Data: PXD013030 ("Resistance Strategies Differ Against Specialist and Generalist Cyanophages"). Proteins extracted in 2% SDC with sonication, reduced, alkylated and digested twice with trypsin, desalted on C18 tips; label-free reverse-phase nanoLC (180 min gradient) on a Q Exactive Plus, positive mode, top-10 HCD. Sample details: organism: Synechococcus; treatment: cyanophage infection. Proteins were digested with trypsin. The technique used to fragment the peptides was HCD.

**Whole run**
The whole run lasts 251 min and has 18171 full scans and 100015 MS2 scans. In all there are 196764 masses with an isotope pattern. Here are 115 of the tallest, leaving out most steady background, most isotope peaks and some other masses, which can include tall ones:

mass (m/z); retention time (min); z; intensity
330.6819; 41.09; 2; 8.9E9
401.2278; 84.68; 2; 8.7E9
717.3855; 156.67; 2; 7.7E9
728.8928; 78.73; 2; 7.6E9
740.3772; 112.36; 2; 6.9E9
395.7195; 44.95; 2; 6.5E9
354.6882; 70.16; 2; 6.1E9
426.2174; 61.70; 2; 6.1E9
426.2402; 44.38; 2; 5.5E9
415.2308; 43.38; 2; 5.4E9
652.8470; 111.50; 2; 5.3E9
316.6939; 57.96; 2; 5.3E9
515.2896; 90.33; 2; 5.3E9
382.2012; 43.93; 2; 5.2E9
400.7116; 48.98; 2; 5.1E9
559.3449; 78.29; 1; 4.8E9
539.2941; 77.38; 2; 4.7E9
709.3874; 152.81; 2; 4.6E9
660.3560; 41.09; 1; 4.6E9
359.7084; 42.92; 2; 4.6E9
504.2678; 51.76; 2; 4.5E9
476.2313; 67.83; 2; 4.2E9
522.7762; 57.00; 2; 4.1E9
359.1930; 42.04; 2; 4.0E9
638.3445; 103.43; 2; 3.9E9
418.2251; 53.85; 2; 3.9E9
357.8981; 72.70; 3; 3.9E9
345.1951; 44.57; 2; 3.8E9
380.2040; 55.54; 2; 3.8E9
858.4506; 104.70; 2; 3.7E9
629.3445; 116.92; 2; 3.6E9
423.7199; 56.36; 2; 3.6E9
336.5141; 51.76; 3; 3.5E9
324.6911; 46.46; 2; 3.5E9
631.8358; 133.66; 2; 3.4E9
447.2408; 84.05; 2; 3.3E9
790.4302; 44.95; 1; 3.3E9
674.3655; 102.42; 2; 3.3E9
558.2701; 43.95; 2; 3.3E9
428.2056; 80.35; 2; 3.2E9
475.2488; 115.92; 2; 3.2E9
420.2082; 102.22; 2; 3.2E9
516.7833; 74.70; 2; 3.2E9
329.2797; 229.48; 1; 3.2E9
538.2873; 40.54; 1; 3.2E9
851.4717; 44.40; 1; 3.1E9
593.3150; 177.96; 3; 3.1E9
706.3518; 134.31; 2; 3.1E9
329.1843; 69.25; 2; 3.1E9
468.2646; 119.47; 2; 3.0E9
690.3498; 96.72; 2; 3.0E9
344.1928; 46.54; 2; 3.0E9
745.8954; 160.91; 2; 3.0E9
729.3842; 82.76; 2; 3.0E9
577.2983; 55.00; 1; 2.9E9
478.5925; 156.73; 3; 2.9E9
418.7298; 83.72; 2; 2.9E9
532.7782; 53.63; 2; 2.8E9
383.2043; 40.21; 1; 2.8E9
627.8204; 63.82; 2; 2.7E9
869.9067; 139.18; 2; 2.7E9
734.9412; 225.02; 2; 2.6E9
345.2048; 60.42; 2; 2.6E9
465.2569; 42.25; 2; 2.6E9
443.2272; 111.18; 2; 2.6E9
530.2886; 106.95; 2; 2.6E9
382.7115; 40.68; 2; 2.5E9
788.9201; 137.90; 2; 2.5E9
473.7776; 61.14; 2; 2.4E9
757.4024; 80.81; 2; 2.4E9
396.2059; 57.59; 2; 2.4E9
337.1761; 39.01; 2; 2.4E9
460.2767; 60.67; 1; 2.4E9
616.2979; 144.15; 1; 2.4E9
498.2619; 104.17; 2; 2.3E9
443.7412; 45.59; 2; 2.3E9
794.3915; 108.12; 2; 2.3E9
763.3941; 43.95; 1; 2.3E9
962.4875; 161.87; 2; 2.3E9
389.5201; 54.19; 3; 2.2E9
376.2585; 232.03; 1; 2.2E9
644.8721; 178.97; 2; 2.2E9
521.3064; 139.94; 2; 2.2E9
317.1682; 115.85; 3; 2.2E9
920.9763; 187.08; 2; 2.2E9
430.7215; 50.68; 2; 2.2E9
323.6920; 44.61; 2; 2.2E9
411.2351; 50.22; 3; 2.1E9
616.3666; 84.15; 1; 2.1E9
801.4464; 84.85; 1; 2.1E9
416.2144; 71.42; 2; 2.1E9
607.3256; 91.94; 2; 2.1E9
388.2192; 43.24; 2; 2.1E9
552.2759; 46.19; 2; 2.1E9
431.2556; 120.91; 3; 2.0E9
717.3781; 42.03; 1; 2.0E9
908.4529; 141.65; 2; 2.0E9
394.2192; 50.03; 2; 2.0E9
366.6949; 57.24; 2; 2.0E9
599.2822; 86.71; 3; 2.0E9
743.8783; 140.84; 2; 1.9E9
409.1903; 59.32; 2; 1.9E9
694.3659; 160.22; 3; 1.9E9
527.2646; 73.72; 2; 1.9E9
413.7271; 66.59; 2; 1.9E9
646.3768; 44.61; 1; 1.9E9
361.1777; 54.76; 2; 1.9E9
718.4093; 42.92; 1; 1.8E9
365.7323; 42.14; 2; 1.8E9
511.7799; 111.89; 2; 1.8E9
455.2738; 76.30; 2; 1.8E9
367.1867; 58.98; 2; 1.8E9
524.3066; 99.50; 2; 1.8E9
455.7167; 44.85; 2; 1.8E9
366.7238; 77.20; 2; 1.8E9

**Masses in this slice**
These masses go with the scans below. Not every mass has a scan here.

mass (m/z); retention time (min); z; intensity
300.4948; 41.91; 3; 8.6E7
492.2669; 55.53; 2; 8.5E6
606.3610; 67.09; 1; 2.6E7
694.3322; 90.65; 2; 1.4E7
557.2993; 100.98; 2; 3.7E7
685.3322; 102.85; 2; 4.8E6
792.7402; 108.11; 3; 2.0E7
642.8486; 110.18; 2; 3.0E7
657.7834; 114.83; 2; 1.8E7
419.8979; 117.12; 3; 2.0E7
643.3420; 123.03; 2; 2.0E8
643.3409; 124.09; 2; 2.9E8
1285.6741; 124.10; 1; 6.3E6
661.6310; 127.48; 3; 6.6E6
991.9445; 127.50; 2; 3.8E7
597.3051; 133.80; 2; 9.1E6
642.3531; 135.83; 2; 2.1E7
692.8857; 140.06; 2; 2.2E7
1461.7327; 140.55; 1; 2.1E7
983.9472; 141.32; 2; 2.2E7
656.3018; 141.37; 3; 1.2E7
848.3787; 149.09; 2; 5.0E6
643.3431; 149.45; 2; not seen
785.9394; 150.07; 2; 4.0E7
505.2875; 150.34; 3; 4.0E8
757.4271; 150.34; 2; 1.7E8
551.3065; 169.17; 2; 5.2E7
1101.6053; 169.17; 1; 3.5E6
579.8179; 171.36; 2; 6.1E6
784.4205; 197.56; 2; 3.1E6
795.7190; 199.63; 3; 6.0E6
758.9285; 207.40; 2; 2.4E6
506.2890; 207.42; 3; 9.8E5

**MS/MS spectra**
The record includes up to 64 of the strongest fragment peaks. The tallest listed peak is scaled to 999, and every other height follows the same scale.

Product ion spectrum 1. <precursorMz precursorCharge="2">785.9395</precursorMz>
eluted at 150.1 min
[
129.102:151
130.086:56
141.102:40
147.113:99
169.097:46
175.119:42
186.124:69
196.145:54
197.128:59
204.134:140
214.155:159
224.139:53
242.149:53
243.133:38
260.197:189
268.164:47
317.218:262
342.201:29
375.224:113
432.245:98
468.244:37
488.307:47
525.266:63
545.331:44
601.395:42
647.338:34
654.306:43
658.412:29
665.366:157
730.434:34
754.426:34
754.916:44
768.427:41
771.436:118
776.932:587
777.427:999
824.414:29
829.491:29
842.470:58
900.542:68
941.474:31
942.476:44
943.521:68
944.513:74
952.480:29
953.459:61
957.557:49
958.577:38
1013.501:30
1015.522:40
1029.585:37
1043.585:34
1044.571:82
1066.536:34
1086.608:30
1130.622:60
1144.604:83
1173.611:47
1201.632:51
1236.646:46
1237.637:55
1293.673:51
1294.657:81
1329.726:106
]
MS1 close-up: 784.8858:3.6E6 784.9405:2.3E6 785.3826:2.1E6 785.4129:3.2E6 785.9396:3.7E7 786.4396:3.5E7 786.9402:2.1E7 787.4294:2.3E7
Call: QIKD[+57.0215]EGIELIDLK [unlikely]; else QIK[+57.0215]DEGIELIDLK [unlikely]; else QIKDE[+57.0215]GIELIDLK [unlikely]
Fragment assignments, taking the likeliest candidate: 777.427 (precursor-NH3(2+)) | 776.932 (precursor-H2O(2+)) | 260.197 (y2) | 214.155 (a2) | 665.366 (y11(2+)) | 129.102 (y1-H2O) | 375.224 (y3) | 1329.726 (y11) | 147.113 (y1) | 1294.657 (b11-NH3) | 900.542 (y8) | 525.266 (b4-NH3) | 953.459 (b8-NH3) | 130.086 (y1-NH3) | 242.149 (b2) | 224.139 (b2-H2O) | 1201.632 (y10) | 1293.673 (b11-H2O) | 488.307 (y4) | 654.306 (b5-NH3) | 601.395 (y5) | 243.133 (internal-IE) | 1029.585 (y9) | 730.434 (y6) | 1066.536 (b9-NH3) | 647.338 (b11-H2O(2+)) | 824.414 (b7-NH3) | 952.480 (b8-H2O) | 342.201 (internal-LID)

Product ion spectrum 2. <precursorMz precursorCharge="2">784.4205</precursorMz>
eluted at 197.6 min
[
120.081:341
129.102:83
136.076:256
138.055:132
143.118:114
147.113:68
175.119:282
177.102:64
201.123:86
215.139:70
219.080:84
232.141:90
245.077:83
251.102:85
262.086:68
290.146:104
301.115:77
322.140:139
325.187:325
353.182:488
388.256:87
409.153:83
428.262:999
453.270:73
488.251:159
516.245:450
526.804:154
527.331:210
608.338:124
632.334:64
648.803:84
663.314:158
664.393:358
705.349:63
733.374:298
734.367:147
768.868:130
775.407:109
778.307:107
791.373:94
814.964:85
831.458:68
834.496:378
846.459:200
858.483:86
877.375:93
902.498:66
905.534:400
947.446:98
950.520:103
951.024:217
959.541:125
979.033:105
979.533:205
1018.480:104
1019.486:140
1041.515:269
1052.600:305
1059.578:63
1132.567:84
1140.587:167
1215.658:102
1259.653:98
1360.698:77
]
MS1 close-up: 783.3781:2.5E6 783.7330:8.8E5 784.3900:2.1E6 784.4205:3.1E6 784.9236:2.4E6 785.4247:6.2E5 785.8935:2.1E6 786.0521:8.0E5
Call: [-17.0265]-QAGLYFAGIHVPVGR [confident]
Fragment assignments: 428.262 (y4) | 353.182 (b4) | 516.245 (b5) | 905.534 (y9) | 834.496 (y8) | 664.393 (y6) | 120.081 (immonium F) | 325.187 (a4) | 1052.600 (y10) | 175.119 (y1) | 1041.515 (b10) | 136.076 (immonium Y) | 527.331 (y5) | 1140.587 (b11) | 488.251 (a5) | 663.314 (b6) | 526.804 (y10(2+)) | 608.338 (y11(2+)) | 1215.658 (y11) | 791.373 (b8) | 232.141 (y2) | 453.270 (y9(2+))

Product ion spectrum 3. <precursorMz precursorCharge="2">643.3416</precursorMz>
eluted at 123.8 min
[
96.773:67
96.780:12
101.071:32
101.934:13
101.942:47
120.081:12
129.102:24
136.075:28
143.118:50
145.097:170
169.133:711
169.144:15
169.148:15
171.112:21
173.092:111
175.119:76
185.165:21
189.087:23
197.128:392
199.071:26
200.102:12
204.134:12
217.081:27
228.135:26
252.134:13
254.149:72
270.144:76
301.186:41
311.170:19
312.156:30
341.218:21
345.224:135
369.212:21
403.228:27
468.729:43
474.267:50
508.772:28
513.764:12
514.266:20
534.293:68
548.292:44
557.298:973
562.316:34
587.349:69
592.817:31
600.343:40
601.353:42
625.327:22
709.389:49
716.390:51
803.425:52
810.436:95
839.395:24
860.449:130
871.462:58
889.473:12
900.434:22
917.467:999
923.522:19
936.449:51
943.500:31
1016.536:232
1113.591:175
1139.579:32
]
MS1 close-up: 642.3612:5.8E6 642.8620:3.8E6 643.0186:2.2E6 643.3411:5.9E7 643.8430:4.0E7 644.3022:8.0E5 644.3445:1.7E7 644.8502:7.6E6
Call: TAPVGGSELAS[+27.9949]LR [probable]
Fragment assignments: 917.467 (y9) | 557.298 (y11(2+)) | 169.133 (internal-PV-CO) | 197.128 (internal-PV) | 1016.536 (y10) | 1113.591 (y11) | 145.097 (a2) | 860.449 (y8) | 173.092 (b2) | 270.144 (b3) | 175.119 (y1) | 254.149 (internal-PVG) | 587.349 (y5) | 803.425 (y7) | 716.390 (y6) | 474.267 (y4) | 548.292 (y11-H2O(2+)) | 592.817 (y12(2+)) | 508.772 (y10(2+)) | 403.228 (y3) | 217.081 (internal-SE) | 199.071 (internal-SE-H2O) | 189.087 (internal-SE-CO) | 900.434 (y9-NH3) | 369.212 (b4) | 341.218 (a4) | 311.170 (internal-PVGG) | 252.134 (b3-H2O)

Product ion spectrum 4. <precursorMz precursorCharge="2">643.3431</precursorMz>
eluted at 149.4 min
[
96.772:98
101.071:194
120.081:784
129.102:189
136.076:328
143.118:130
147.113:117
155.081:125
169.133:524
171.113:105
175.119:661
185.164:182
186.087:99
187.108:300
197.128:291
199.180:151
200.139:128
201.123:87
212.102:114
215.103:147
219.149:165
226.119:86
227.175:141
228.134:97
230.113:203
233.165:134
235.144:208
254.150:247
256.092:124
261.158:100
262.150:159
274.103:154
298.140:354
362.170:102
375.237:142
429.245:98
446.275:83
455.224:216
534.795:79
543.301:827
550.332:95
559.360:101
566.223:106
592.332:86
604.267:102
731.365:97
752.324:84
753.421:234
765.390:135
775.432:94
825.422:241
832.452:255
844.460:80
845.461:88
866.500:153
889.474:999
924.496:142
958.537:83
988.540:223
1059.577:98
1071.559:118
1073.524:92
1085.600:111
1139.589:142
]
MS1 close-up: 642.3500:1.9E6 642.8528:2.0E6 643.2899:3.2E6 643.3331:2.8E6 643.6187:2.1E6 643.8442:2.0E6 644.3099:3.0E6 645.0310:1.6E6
Call: T[+27.9949]APVGGSELASLR [possible]; else [+27.9949]-TAPVGGSELASLR [possible]
Fragment assignments, taking the likeliest candidate: 889.474 (y9) | 543.301 (y11(2+)) | 175.119 (y1) | 298.140 (b3) | 832.452 (y8) | 254.150 (internal-PVG) | 988.540 (y10) | 274.103 (internal-GSE) | 375.237 (y3) | 256.092 (internal-GSE-H2O) | 1085.600 (y11) | 559.360 (y5) | 429.245 (y4-NH3) | 775.432 (y7) | 446.275 (y4)

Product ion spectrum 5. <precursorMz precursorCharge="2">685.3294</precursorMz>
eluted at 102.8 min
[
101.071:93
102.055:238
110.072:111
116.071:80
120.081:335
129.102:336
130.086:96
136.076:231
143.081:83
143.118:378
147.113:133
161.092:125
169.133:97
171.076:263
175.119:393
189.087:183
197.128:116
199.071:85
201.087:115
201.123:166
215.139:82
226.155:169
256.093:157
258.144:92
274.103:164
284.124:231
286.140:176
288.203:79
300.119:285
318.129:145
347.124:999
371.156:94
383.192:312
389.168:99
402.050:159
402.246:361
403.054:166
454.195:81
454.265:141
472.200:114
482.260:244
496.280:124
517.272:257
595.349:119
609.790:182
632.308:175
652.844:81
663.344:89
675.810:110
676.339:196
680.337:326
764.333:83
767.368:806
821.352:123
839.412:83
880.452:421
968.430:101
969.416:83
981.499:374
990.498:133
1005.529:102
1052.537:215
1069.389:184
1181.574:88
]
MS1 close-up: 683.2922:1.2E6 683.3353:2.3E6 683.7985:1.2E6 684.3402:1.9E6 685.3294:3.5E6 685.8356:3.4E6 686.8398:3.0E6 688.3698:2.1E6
Call: STEATLSYN[+0.9840]NLR [probable]
Fragment assignments: 767.368 (y6) | 880.452 (y7) | 175.119 (y1) | 981.499 (y8) | 402.246 (y3) | 680.337 (y5) | 300.119 (b3-H2O) | 171.076 (b2-H2O) | 517.272 (y4) | 102.055 (immonium E) | 136.076 (immonium Y) | 1052.537 (y9) | 189.087 (b2) | 201.123 (internal-LS) | 318.129 (b3) | 161.092 (a2) | 197.128 (internal-TL-H2O) | 201.087 (internal-EA) | 472.200 (b5-H2O) | 389.168 (b4) | 371.156 (b4-H2O) | 1181.574 (y10) | 215.139 (internal-TL) | 288.203 (y2)

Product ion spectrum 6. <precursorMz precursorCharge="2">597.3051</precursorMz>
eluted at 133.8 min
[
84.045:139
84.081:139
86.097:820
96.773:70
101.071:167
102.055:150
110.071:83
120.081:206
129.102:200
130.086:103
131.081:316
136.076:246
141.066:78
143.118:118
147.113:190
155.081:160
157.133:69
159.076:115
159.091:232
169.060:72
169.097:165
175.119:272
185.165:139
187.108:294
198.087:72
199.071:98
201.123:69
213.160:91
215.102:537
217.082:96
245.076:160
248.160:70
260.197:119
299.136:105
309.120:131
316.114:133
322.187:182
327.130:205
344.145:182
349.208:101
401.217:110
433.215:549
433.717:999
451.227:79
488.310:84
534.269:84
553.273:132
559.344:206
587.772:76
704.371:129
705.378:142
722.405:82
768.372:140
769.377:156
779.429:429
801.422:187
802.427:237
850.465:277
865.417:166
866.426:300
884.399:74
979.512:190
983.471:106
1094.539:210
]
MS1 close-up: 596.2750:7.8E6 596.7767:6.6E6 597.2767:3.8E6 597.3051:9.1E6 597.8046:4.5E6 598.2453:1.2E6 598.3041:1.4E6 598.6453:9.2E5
Call: VDEAGYADILK [confident]
Fragment assignments: 86.097 (immonium L/I) | 215.102 (b2) | 779.429 (y7) | 187.108 (a2) | 850.465 (y8) | 136.076 (immonium Y) | 1094.539 (y10) | 559.344 (y5) | 129.102 (y1-H2O) | 147.113 (y1) | 979.512 (y9) | 344.145 (b3) | 102.055 (immonium E) | 705.378 (y6-NH3) | 84.045 (immonium E-H2O) | 84.081 (immonium K-NH3) | 316.114 (internal-DEA) | 260.197 (y2) | 130.086 (y1-NH3) | 488.310 (y4) | 722.405 (y6)

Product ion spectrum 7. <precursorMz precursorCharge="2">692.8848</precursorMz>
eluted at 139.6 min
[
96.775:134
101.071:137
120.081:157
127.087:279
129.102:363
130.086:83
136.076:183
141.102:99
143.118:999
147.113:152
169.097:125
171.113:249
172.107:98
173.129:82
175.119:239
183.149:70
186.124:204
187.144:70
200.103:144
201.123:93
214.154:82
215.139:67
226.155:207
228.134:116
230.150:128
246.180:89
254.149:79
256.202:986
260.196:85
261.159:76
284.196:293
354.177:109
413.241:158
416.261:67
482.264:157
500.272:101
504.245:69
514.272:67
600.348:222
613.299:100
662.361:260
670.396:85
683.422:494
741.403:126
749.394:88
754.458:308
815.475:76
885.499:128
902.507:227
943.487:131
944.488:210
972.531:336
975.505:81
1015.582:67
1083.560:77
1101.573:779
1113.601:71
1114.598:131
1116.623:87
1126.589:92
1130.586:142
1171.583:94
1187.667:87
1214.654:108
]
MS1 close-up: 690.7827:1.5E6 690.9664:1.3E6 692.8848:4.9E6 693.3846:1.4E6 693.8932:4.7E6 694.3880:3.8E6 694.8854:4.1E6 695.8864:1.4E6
Call: [+57.0215]-LIESMAPGIIQR [probable]
Fragment assignments: 143.118 (a1) | 256.202 (a2) | 1101.573 (y10) | 683.422 (y6) | 972.531 (y9) | 754.458 (y7) | 284.196 (b2) | 171.113 (b1) | 175.119 (y1) | 413.241 (b3) | 482.264 (b4-H2O) | 101.071 (immonium Q) | 885.499 (y8) | 169.097 (internal-AP) | 1214.654 (y11) | 500.272 (b4) | 613.299 (b5-H2O) | 141.102 (internal-AP-CO) | 1083.560 (y10-H2O) | 416.261 (y3)

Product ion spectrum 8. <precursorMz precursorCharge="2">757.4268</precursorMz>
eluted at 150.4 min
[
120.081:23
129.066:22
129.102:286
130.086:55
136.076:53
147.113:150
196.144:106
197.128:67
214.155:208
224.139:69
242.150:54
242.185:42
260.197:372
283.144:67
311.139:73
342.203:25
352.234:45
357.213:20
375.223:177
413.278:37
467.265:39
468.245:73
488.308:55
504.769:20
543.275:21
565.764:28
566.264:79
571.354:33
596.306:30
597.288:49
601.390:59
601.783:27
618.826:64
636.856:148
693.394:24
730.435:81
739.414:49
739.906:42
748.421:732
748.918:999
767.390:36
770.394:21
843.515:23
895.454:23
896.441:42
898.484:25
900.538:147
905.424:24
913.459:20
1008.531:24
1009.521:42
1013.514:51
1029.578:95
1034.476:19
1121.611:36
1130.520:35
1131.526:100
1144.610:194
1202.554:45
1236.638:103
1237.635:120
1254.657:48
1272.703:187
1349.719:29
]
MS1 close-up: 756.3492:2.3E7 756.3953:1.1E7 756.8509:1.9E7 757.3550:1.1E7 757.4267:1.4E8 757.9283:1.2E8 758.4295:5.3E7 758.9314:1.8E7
Call: QIKDEGIELIDLK [confident]
Fragment assignments: 748.918 (precursor-NH3(2+)) | 748.421 (precursor-H2O(2+)) | 260.197 (y2) | 129.102 (y1-H2O) | 214.155 (a2) | 1144.610 (y10) | 1272.703 (y11) | 375.223 (y3) | 147.113 (y1) | 636.856 (y11(2+)) | 900.538 (y8) | 1237.635 (b11-NH3) | 1236.638 (b11-H2O) | 1029.578 (y9) | 730.435 (y6) | 468.245 (b4-NH3) | 224.139 (b2-H2O) | 618.826 (b11-H2O(2+)) | 601.390 (y5) | 130.086 (y1-NH3) | 488.308 (y4) | 242.150 (b2) | 597.288 (b5-NH3) | 1254.657 (b11) | 352.234 (b3-H2O) | 896.441 (b8-NH3) | 1009.521 (b9-NH3) | 242.185 (y2-H2O) | 467.265 (b4-H2O) | 767.390 (b7-NH3) | 1121.611 (b10-H2O) | 596.306 (b5-H2O) | 1349.719 (b12-H2O) | 342.203 (internal-LID) | 693.394 (y12(2+)) | 1008.531 (b9-H2O) | 843.515 (y7) | 895.454 (b8-H2O) | 913.459 (b8) | 504.769 (b9-H2O(2+)) | 357.213 (y3-H2O)

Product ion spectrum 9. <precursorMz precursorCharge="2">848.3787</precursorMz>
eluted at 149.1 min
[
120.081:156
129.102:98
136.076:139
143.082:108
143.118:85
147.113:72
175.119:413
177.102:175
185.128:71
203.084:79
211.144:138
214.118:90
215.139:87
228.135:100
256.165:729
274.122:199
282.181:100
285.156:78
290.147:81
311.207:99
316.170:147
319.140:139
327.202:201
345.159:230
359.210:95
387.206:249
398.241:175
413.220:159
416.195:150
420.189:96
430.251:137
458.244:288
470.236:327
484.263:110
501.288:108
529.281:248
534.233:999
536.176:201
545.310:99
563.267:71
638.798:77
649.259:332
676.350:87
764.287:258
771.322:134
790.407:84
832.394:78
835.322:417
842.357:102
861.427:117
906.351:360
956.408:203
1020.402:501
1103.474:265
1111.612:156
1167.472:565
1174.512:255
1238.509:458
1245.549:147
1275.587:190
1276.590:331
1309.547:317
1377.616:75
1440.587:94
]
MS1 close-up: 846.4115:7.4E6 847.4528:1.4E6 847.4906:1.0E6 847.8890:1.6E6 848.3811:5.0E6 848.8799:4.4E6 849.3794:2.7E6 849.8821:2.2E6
Call: AALMAAFNAADDPM[+15.9949]DR [confident]
Fragment assignments: 534.233 (y4) | 256.165 (b3) | 1167.472 (y10) | 1020.402 (y9) | 1238.509 (y11) | 835.322 (y7) | 175.119 (y1) | 649.259 (y5) | 470.236 (y4-CH4SO) | 1309.547 (y12) | 458.244 (b5) | 1103.474 (y10-CH4SO) | 764.287 (y6) | 1174.512 (y11-CH4SO) | 387.206 (b4) | 529.281 (b6) | 956.408 (y9-CH4SO) | 274.122 (internal-MAA) | 120.081 (immonium F) | 1245.549 (y12-CH4SO) | 316.170 (internal-ALM) | 430.251 (a5) | 771.322 (y7-CH4SO) | 861.427 (b9) | 143.082 (b2) | 501.288 (a6) | 359.210 (a4) | 1440.587 (y13) | 676.350 (b7) | 290.147 (y2) | 203.084 (internal-MA) | 185.128 (internal-AL)

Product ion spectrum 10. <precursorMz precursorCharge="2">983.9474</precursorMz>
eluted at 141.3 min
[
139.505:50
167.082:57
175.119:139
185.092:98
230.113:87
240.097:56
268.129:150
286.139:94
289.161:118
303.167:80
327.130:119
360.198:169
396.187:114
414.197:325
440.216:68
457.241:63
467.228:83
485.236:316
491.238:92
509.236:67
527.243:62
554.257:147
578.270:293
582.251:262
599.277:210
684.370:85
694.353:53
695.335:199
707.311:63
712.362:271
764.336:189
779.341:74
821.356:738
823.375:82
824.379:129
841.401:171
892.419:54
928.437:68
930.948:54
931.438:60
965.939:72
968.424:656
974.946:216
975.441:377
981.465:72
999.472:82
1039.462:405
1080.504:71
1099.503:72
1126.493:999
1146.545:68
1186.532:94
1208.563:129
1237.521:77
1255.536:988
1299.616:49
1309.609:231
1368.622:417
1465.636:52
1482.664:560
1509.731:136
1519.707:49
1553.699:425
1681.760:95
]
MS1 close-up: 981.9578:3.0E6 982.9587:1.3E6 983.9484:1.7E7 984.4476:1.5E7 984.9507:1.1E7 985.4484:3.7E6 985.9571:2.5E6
Call: PSTQANLESAFGGESMANR [confident]
Fragment assignments: 1126.493 (y11) | 1255.536 (y12) | 821.356 (y8) | 968.424 (y9) | 1482.664 (y14) | 1553.699 (y15) | 1368.622 (y13) | 1039.462 (y10) | 975.441 (precursor-NH3(2+)) | 414.197 (b4) | 485.236 (b5) | 578.270 (y5) | 712.362 (b7) | 582.251 (b6-NH3) | 974.946 (precursor-H2O(2+)) | 599.277 (b6) | 695.335 (b7-NH3) | 764.336 (y7) | 841.401 (b8) | 360.198 (y3) | 268.129 (b3-H2O) | 175.119 (y1) | 824.379 (b8-NH3) | 289.161 (y2) | 396.187 (b4-H2O) | 185.092 (b2) | 1681.760 (y16) | 286.139 (b3) | 1186.532 (b12-NH3) | 491.238 (y4) | 230.113 (internal-TQ) | 684.370 (a7) | 467.228 (b5-H2O) | 999.472 (b10) | 1237.521 (y12-H2O) | 981.465 (b10-H2O) | 928.437 (b9) | 1146.545 (b11) | 457.241 (a5) | 707.311 (y6) | 167.082 (b2-H2O) | 694.353 (b7-H2O) | 1465.636 (y14-NH3)

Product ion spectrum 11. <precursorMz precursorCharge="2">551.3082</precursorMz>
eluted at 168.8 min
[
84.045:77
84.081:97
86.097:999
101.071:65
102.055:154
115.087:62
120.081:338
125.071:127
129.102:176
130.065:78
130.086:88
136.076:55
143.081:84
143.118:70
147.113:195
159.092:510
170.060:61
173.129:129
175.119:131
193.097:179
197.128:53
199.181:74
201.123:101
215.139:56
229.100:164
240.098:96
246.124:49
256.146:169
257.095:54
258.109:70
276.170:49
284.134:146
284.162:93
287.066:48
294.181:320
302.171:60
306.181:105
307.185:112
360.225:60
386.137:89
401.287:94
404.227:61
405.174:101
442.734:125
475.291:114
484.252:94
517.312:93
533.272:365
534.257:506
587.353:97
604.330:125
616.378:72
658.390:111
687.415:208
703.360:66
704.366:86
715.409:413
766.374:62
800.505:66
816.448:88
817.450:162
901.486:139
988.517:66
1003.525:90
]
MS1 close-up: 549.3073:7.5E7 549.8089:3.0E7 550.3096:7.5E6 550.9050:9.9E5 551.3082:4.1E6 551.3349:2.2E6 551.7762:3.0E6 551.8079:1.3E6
Call: LSWGAADILR [confident]
Fragment assignments: 86.097 (immonium L/I) | 159.092 (immonium W) | 715.409 (y7) | 294.181 (y5(2+)) | 901.486 (y8) | 175.119 (y1) | 173.129 (a2) | 442.734 (y8-NH3(2+)) | 658.390 (y6) | 201.123 (b2) | 587.353 (y5) | 401.287 (y3) | 258.109 (internal-AAD) | 988.517 (y9)

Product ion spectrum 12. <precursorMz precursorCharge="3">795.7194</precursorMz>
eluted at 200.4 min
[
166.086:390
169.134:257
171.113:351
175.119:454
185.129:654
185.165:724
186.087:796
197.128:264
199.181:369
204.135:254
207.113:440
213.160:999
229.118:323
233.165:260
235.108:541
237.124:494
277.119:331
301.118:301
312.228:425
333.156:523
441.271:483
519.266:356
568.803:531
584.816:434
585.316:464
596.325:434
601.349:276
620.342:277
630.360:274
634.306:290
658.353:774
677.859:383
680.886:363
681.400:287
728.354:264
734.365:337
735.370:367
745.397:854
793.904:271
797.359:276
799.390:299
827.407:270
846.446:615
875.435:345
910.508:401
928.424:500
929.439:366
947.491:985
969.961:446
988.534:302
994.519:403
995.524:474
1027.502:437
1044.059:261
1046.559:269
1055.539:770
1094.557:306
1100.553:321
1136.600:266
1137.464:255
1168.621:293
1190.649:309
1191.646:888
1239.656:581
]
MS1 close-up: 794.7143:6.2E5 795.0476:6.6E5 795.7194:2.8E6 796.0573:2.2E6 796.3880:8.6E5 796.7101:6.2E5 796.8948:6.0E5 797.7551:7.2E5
Call: FSAWAAYPWGEAVTTSGGAIQGR with an M+2 precursor [probable]
Fragment assignments: 947.491 (y10) | 745.397 (y8) | 186.087 (internal-GGA) | 846.446 (y9) | 235.108 (b2) | 175.119 (y1) | 207.113 (a2) | 875.435 (y17(2+)) | 634.306 (b6) | 601.349 (y6) | 797.359 (b7) | 793.904 (y16(2+)) | 1046.559 (y11)

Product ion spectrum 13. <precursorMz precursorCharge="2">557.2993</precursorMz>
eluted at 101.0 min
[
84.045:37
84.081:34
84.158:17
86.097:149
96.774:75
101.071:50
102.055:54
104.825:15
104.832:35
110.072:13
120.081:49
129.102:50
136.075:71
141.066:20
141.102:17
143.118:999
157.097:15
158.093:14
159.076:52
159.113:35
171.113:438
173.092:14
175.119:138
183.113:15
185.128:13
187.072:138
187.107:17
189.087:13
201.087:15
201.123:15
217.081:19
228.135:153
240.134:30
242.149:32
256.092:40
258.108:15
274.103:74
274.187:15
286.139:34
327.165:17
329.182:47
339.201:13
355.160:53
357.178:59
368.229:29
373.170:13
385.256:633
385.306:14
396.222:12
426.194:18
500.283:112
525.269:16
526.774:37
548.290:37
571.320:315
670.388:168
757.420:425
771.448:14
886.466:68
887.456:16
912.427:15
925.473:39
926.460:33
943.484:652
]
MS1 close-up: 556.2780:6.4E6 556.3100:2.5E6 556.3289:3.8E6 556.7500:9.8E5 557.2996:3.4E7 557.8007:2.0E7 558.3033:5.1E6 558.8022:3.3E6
Call: AVGESVADPLR [confident]
Fragment assignments: 143.118 (a2) | 943.484 (y9) | 385.256 (y3) | 171.113 (b2) | 757.420 (y7) | 571.320 (y5) | 670.388 (y6) | 228.135 (b3) | 86.097 (immonium L/I) | 187.072 (internal-GE) | 175.119 (y1) | 500.283 (y4) | 274.103 (internal-GES) | 886.466 (y8) | 357.178 (b4) | 102.055 (immonium E) | 159.076 (internal-GE-CO) | 129.102 (internal-VG-CO) | 329.182 (a4) | 256.092 (internal-GES-H2O) | 925.473 (y9-H2O) | 84.045 (immonium E-H2O) | 548.290 (precursor-H2O(2+)) | 159.113 (internal-SV-CO) | 286.139 (internal-VGE) | 926.460 (y9-NH3) | 368.229 (y3-NH3) | 217.081 (internal-ES) | 426.194 (b5-H2O) | 187.107 (internal-SV) | 525.269 (b6-H2O) | 157.097 (internal-VG) | 158.093 (y1-NH3) | 373.170 (internal-VGES) | 189.087 (internal-ES-CO)

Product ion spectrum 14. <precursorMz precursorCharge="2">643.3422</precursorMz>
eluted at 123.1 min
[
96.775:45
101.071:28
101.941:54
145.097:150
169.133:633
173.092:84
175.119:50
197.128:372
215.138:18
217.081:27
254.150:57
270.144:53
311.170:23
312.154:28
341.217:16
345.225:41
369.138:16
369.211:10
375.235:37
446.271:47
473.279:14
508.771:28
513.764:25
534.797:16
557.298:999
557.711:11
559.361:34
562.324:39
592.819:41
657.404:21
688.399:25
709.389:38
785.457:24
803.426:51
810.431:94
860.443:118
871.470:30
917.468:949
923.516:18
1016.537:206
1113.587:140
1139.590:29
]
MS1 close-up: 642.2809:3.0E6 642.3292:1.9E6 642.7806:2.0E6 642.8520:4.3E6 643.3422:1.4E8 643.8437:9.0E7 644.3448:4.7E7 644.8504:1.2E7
Same precursor as scan 3. A modification may sit on another residue here, which would move the fragments between the two sites. Shared peaks include that scan's y7, y8, y9, y10, y10(2+), y11, y11(2+) and y12(2+).
Call: TAPVGGS[+27.9949]ELASLR [probable]
Fragment assignments: 557.298 (y11(2+)) | 917.468 (y9) | 169.133 (internal-PV-CO) | 197.128 (internal-PV) | 1016.537 (y10) | 145.097 (a2) | 1113.587 (y11) | 860.443 (y8) | 173.092 (b2) | 254.150 (internal-PVG) | 270.144 (b3) | 803.426 (y7) | 175.119 (y1) | 446.271 (y4) | 592.819 (y12(2+)) | 375.235 (y3) | 559.361 (y5) | 508.771 (y10(2+)) | 688.399 (y6) | 311.170 (internal-PVGG) | 341.217 (a4) | 369.211 (b4)

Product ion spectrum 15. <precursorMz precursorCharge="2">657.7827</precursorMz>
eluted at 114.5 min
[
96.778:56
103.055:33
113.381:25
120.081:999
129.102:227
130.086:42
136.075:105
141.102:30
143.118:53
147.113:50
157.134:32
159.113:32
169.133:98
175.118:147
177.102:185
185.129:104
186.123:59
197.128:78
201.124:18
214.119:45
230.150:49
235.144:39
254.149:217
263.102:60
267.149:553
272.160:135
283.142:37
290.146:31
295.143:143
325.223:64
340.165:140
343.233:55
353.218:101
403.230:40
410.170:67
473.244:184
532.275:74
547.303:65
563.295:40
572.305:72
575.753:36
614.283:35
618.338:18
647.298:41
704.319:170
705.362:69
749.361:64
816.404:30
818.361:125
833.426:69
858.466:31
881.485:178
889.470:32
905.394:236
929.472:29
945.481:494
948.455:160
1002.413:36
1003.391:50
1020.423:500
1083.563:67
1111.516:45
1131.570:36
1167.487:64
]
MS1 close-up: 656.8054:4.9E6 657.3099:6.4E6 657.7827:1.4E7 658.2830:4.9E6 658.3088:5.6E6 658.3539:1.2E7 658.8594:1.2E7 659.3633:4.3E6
Call: FFDSNGDELDR [confident]
Fragment assignments: 120.081 (immonium F) | 267.149 (a2) | 1020.423 (y9) | 905.394 (y8) | 704.319 (y6) | 175.118 (y1) | 295.143 (b2) | 818.361 (y7) | 532.275 (y4) | 410.170 (b3) | 1167.487 (y10) | 263.102 (internal-FD) | 1003.391 (y9-NH3) | 647.298 (y5) | 403.230 (y3) | 1002.413 (y9-H2O) | 290.146 (y2)

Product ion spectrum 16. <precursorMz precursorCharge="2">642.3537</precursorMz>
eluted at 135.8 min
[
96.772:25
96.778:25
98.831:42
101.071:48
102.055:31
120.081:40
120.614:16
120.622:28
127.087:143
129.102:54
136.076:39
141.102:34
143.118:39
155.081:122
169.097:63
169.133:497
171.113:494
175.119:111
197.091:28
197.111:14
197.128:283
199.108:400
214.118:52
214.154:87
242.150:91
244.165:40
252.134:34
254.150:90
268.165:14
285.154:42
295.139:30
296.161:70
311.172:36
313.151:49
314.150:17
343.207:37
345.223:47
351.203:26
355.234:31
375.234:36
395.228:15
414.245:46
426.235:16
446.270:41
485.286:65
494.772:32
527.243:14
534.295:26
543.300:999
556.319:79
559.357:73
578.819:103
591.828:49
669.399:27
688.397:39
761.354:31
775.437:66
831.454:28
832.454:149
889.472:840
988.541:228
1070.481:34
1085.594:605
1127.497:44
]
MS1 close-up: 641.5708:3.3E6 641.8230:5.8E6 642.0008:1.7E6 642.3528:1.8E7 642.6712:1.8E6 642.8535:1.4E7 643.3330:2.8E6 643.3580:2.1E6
Relative to scan 14, this peptide measures about 1.98 Da lighter. Recurring here: that scan's y1, y3, y4, y5 and y6.
Call: [+26.0157]-TAPVGGSELASLR [likely]
Fragment assignments: 543.300 (y11(2+)) | 889.472 (y9) | 1085.594 (y11) | 169.133 (internal-PV-CO) | 171.113 (a2) | 199.108 (b2) | 197.128 (internal-PV) | 988.541 (y10) | 832.454 (y8) | 175.119 (y1) | 578.819 (y12(2+)) | 254.150 (internal-PVG) | 559.357 (y5) | 296.161 (b3) | 775.437 (y7) | 169.097 (internal-AP) | 214.118 (internal-VGG) | 446.270 (y4) | 688.397 (y6) | 311.172 (internal-PVGG) | 375.234 (y3) | 141.102 (internal-AP-CO) | 494.772 (y10(2+)) | 102.055 (immonium E) | 534.295 (y11-H2O(2+)) | 395.228 (b4) | 268.165 (a3) | 527.243 (internal-PVGGSE)

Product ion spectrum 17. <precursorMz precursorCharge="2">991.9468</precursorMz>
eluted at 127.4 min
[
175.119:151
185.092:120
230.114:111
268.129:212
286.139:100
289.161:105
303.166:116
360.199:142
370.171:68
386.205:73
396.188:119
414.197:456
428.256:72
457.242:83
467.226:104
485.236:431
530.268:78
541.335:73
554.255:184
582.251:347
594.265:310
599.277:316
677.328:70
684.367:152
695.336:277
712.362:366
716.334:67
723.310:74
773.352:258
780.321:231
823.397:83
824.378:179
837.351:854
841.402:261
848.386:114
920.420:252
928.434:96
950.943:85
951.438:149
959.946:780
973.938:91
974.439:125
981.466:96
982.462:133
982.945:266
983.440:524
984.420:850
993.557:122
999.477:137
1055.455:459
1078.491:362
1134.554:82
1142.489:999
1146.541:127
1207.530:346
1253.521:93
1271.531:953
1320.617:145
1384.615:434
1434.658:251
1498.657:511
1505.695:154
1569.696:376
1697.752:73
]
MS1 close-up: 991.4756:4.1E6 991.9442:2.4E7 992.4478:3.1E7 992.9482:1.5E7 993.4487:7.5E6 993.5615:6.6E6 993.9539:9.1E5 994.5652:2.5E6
Relative to scan 10, this peptide measures about 16.00 Da heavier. Recurring here: scan 10's b7, b8, b9, b10, b11, y1, y2 and y3. Moved by the same mass: scan 10's y5 to 594.265, y6 to 723.310, y8 to 837.351, y9 to 984.420, y10 to 1055.455.
Call: PSTQANLESAFGGESM[+15.9949]ANR [confident]
Fragment assignments: 1142.489 (y11) | 1271.531 (y12) | 837.351 (y8) | 984.420 (y9) | 959.946 (precursor-CH4SO(2+)) | 983.440 (precursor-NH3(2+)) | 1498.657 (y14) | 1055.455 (y10) | 414.197 (b4) | 1384.615 (y13) | 485.236 (b5) | 1569.696 (y15) | 712.362 (b7) | 1078.491 (y11-CH4SO) | 582.251 (b6-NH3) | 1207.530 (y12-CH4SO) | 599.277 (b6) | 594.265 (y5) | 695.336 (b7-NH3) | 982.945 (precursor-H2O(2+)) | 841.402 (b8) | 773.352 (y8-CH4SO) | 920.420 (y9-CH4SO) | 1434.658 (y14-CH4SO) | 268.129 (b3-H2O) | 824.378 (b8-NH3) | 1505.695 (y15-CH4SO) | 684.367 (a7) | 175.119 (y1) | 1320.617 (y13-CH4SO) | 360.199 (y3) | 999.477 (b10) | 1146.541 (b11) | 185.092 (b2) | 396.188 (b4-H2O) | 230.114 (internal-TQ) | 289.161 (y2) | 467.226 (b5-H2O) | 286.139 (b3) | 981.466 (b10-H2O) | 928.434 (b9) | 1253.521 (y12-H2O) | 457.242 (a5) | 823.397 (b8-H2O) | 530.268 (y5-CH4SO) | 723.310 (y6) | 386.205 (a4) | 1697.752 (y16) | 716.334 (y7-CH4SO)

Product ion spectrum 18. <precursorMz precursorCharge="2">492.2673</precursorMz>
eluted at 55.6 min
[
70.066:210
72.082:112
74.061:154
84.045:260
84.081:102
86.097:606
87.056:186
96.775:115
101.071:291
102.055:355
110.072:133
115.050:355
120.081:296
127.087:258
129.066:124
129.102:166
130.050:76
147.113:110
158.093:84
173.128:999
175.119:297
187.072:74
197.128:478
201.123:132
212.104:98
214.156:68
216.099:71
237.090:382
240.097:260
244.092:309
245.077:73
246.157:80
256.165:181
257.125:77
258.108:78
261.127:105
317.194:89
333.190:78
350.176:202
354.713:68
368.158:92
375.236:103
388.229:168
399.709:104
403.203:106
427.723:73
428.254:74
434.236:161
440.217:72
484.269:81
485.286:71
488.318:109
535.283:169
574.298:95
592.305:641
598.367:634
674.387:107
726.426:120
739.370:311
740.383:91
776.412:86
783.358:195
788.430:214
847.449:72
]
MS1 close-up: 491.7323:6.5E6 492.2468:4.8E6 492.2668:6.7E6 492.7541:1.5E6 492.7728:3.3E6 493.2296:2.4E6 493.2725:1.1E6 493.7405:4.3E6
Call: EQQPLAAAR [confident]
Fragment assignments: 598.367 (y6) | 86.097 (immonium L/I) | 102.055 (a1) | 175.119 (y1) | 101.071 (immonium Q) | 84.045 (immonium E-H2O) | 240.097 (b2-H2O) | 70.066 (immonium P) | 256.165 (internal-LAA) | 388.229 (y4) | 726.426 (y7) | 368.158 (b3-H2O) | 317.194 (y3) | 158.093 (y1-NH3) | 246.157 (y2) | 258.108 (b2)
Probably co-isolated: GGEFGTTTGR [z=2] - 115.050 (b2) | 244.092 (b3) | 333.190 (y3) | 434.236 (y4) | 535.283 (y5) | 592.305 (y6) | 739.370 (y7)

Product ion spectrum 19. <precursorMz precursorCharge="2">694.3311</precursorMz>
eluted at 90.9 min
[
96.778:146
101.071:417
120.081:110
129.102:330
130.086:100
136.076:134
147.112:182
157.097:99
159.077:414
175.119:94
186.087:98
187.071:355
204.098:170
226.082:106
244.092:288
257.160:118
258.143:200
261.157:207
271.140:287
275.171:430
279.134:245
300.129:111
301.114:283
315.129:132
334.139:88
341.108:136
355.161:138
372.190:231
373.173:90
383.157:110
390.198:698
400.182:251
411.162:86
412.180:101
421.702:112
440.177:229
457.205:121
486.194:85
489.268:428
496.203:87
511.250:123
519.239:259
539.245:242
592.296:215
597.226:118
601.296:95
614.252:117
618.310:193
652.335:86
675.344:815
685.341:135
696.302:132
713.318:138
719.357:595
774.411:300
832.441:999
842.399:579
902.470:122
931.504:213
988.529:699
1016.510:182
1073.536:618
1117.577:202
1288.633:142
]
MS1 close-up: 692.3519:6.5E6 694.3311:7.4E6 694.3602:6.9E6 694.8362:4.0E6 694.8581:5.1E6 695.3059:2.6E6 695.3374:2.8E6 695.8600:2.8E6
Call: DAQGNQVWVDQK [confident]
Fragment assignments: 675.344 (y5) | 390.198 (y3) | 1073.536 (y9) | 275.171 (y2) | 489.268 (y4) | 101.071 (immonium Q) | 159.077 (a2) | 187.071 (b2) | 129.102 (y1-H2O) | 774.411 (y6) | 244.092 (internal-DQ) | 372.190 (y3-H2O) | 592.296 (y10-H2O(2+)) | 258.143 (y2-NH3) | 1016.510 (y8) | 147.112 (y1) | 713.318 (b7) | 315.129 (b3) | 902.470 (y7) | 597.226 (b6-NH3) | 257.160 (y2-H2O) | 614.252 (b6) | 300.129 (internal-QGN) | 130.086 (y1-NH3) | 186.087 (internal-QG) | 601.296 (y10(2+)) | 373.173 (y3-NH3) | 486.194 (b5)

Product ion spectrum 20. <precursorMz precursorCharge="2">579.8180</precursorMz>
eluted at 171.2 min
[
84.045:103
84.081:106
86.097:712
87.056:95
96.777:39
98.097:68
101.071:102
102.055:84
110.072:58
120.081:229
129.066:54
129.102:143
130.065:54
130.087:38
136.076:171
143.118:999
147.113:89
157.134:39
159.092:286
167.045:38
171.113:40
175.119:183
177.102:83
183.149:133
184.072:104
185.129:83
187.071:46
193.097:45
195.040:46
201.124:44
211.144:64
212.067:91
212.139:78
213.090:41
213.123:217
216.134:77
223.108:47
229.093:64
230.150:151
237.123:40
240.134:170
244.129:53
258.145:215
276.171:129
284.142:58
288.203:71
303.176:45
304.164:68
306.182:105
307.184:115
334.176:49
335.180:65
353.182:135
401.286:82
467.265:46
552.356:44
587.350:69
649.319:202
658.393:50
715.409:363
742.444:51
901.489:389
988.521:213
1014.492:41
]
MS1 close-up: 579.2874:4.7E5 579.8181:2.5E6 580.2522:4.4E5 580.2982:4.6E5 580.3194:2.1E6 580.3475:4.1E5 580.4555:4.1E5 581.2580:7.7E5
Compared with scan 11, this peptide measures about 57.02 Da heavier. The peaks in common include that scan's y1, y3, y5, y6, y7, y8 and y9. Shifted by that mass: scan 11's b2 to 258.145.
Call: [+57.0215]-LSWGAADILR [probable]
Fragment assignments: 143.118 (a1) | 86.097 (immonium L/I) | 901.489 (y8) | 715.409 (y7) | 159.092 (immonium W) | 258.145 (b2) | 988.521 (y9) | 175.119 (y1) | 240.134 (b2-H2O) | 230.150 (a2) | 101.071 (internal-GA-CO) | 401.286 (y3) | 288.203 (y2) | 587.350 (y5) | 129.066 (internal-GA) | 658.393 (y6) | 187.071 (internal-AD) | 171.113 (b1)

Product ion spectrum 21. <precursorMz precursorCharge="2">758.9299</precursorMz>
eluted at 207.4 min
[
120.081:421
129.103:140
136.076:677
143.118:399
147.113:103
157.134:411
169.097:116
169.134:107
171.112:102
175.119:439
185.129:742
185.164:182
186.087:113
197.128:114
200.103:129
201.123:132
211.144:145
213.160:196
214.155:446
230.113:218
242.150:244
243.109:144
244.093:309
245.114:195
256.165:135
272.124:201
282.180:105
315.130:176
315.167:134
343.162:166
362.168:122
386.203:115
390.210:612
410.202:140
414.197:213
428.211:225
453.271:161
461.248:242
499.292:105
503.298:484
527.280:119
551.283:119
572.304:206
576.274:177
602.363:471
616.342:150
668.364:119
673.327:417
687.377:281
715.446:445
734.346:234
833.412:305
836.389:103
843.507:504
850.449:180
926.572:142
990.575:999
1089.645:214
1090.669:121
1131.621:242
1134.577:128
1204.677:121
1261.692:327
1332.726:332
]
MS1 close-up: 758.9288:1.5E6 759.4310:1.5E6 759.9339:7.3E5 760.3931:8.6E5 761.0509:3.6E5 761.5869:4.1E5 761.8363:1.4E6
Call: IAAGDVFQLVISQR [confident]
Fragment assignments: 990.575 (y8) | 185.129 (b2) | 390.210 (y3) | 843.507 (y7) | 503.298 (y4) | 602.363 (y5) | 214.155 (internal-QL-CO) | 715.446 (y6) | 175.119 (y1) | 120.081 (immonium F) | 157.134 (a2) | 1332.726 (y12) | 1261.692 (y11) | 244.093 (internal-AGD) | 242.150 (internal-QL) | 428.211 (b5) | 1089.645 (y9) | 272.124 (internal-GDV) | 213.160 (internal-LV) | 185.164 (internal-LV-CO) | 315.130 (internal-AAGD) | 343.162 (internal-AGDV) | 410.202 (b5-H2O) | 256.165 (b3) | 201.123 (internal-IS) | 200.103 (internal-AAG) | 1204.677 (y10) | 527.280 (b6) | 499.292 (a6)

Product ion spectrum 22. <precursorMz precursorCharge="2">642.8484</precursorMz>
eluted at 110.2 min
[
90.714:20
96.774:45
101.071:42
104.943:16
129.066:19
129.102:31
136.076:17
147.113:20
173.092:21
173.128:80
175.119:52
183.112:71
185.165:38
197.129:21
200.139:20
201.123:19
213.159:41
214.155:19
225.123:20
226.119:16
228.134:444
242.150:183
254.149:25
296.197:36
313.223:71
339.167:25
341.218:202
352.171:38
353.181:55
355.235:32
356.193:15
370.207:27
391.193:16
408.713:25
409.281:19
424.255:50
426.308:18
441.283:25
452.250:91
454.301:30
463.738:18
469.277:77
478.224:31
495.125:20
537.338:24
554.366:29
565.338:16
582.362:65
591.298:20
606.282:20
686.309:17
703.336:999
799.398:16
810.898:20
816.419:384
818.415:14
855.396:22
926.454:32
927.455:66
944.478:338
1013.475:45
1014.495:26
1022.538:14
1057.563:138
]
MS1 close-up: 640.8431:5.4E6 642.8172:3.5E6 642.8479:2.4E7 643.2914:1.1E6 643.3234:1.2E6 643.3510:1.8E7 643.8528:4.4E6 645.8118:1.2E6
Call: GAVLQLPQSSER [confident]
Fragment assignments: 703.336 (y6) | 228.134 (b3) | 816.419 (y7) | 944.478 (y8) | 341.218 (b4) | 242.150 (internal-LQ) | 1057.563 (y9) | 452.250 (b5-NH3) | 469.277 (b5) | 313.223 (a4) | 927.455 (y8-NH3) | 582.362 (b6) | 175.119 (y1) | 101.071 (a2) | 213.159 (internal-VL) | 352.171 (y6(2+)) | 185.165 (internal-VL-CO) | 355.235 (internal-LQL) | 478.224 (y4) | 454.301 (internal-VLQL) | 554.366 (a6) | 441.283 (a5) | 408.713 (y7(2+)) | 606.282 (y5) | 200.139 (a3) | 214.155 (internal-LQ-CO) | 129.066 (b2) | 463.738 (y8-H2O(2+)) | 686.309 (y6-NH3) | 391.193 (y3) | 226.119 (internal-PQ) | 565.338 (b6-NH3) | 799.398 (y7-NH3)

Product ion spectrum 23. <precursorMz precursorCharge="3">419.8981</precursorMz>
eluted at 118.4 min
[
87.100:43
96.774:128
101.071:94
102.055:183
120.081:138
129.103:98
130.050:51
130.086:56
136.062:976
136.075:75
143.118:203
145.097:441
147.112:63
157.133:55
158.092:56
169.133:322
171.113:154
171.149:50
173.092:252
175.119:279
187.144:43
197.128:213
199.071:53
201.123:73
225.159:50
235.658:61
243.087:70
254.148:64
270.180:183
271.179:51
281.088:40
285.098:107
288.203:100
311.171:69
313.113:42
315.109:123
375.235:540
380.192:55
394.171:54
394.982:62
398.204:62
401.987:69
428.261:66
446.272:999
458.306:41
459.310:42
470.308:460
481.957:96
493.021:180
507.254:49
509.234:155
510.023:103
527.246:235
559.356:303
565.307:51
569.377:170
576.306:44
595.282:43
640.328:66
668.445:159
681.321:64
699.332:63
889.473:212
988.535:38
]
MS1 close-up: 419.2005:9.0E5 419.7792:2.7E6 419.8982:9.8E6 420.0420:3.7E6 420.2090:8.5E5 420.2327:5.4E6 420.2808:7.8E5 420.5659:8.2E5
Relative to scan 3, this peptide measures about 28.00 Da lighter. Recurring here: scan 3's b2 and y1. Moved by the same mass: that scan's y3 to 375.235, y4 to 446.272, y5 to 559.356, y9 to 889.473, y10 to 988.535.
Call: TAPVGGSELASLR [confident]
Fragment assignments: 446.272 (y4) | 375.235 (y3) | 145.097 (a2) | 559.356 (y5) | 175.119 (y1) | 173.092 (b2) | 527.246 (internal-PVGGSE) | 889.473 (y9) | 102.055 (immonium E) | 288.203 (y2) | 311.171 (internal-PVGG) | 428.261 (y4-H2O) | 681.321 (b8-H2O) | 254.148 (internal-PVG) | 699.332 (b8) | 398.204 (internal-PVGGS) | 158.092 (y1-NH3) | 271.179 (y2-NH3) | 988.535 (y10)

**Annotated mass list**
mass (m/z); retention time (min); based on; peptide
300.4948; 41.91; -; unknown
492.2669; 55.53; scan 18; EQQPLAAAR
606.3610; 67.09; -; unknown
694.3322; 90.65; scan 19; DAQGNQVWVDQK
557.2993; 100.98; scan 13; AVGESVADPLR
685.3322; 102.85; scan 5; STEATLSYN[+0.9840]NLR
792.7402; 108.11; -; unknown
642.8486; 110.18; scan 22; GAVLQLPQSSER
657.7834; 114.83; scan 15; FFDSNGDELDR
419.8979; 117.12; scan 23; TAPVGGSELASLR
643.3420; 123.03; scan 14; TAPVGGS[+27.9949]ELASLR
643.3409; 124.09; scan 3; TAPVGGSELAS[+27.9949]LR
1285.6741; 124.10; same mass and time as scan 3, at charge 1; TAPVGGSELAS[+27.9949]LR
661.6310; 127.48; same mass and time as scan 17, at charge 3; PSTQANLESAFGGESM[+15.9949]ANR
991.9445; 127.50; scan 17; PSTQANLESAFGGESM[+15.9949]ANR
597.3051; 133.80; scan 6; VDEAGYADILK
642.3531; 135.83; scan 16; [+26.0157]-TAPVGGSELASLR (uncertain)
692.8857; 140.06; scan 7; [+57.0215]-LIESMAPGIIQR
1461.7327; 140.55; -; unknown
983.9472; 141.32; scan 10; PSTQANLESAFGGESMANR
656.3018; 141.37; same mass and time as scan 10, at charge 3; PSTQANLESAFGGESMANR
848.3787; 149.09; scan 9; AALMAAFNAADDPM[+15.9949]DR
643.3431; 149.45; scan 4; T[+27.9949]APVGGSELASLR (site uncertain)
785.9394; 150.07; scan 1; QIKD[+57.0215]EGIELIDLK (only a guess)
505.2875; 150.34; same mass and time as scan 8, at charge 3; QIKDEGIELIDLK
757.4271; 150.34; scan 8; QIKDEGIELIDLK
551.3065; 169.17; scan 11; LSWGAADILR
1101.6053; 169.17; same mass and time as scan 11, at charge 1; LSWGAADILR
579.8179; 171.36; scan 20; [+57.0215]-LSWGAADILR
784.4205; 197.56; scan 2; [-17.0265]-QAGLYFAGIHVPVGR
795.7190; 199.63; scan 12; FSAWAAYPWGEAVTTSGGAIQGR with an M+2 precursor
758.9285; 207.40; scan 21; IAAGDVFQLVISQR
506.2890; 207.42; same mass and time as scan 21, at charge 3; IAAGDVFQLVISQR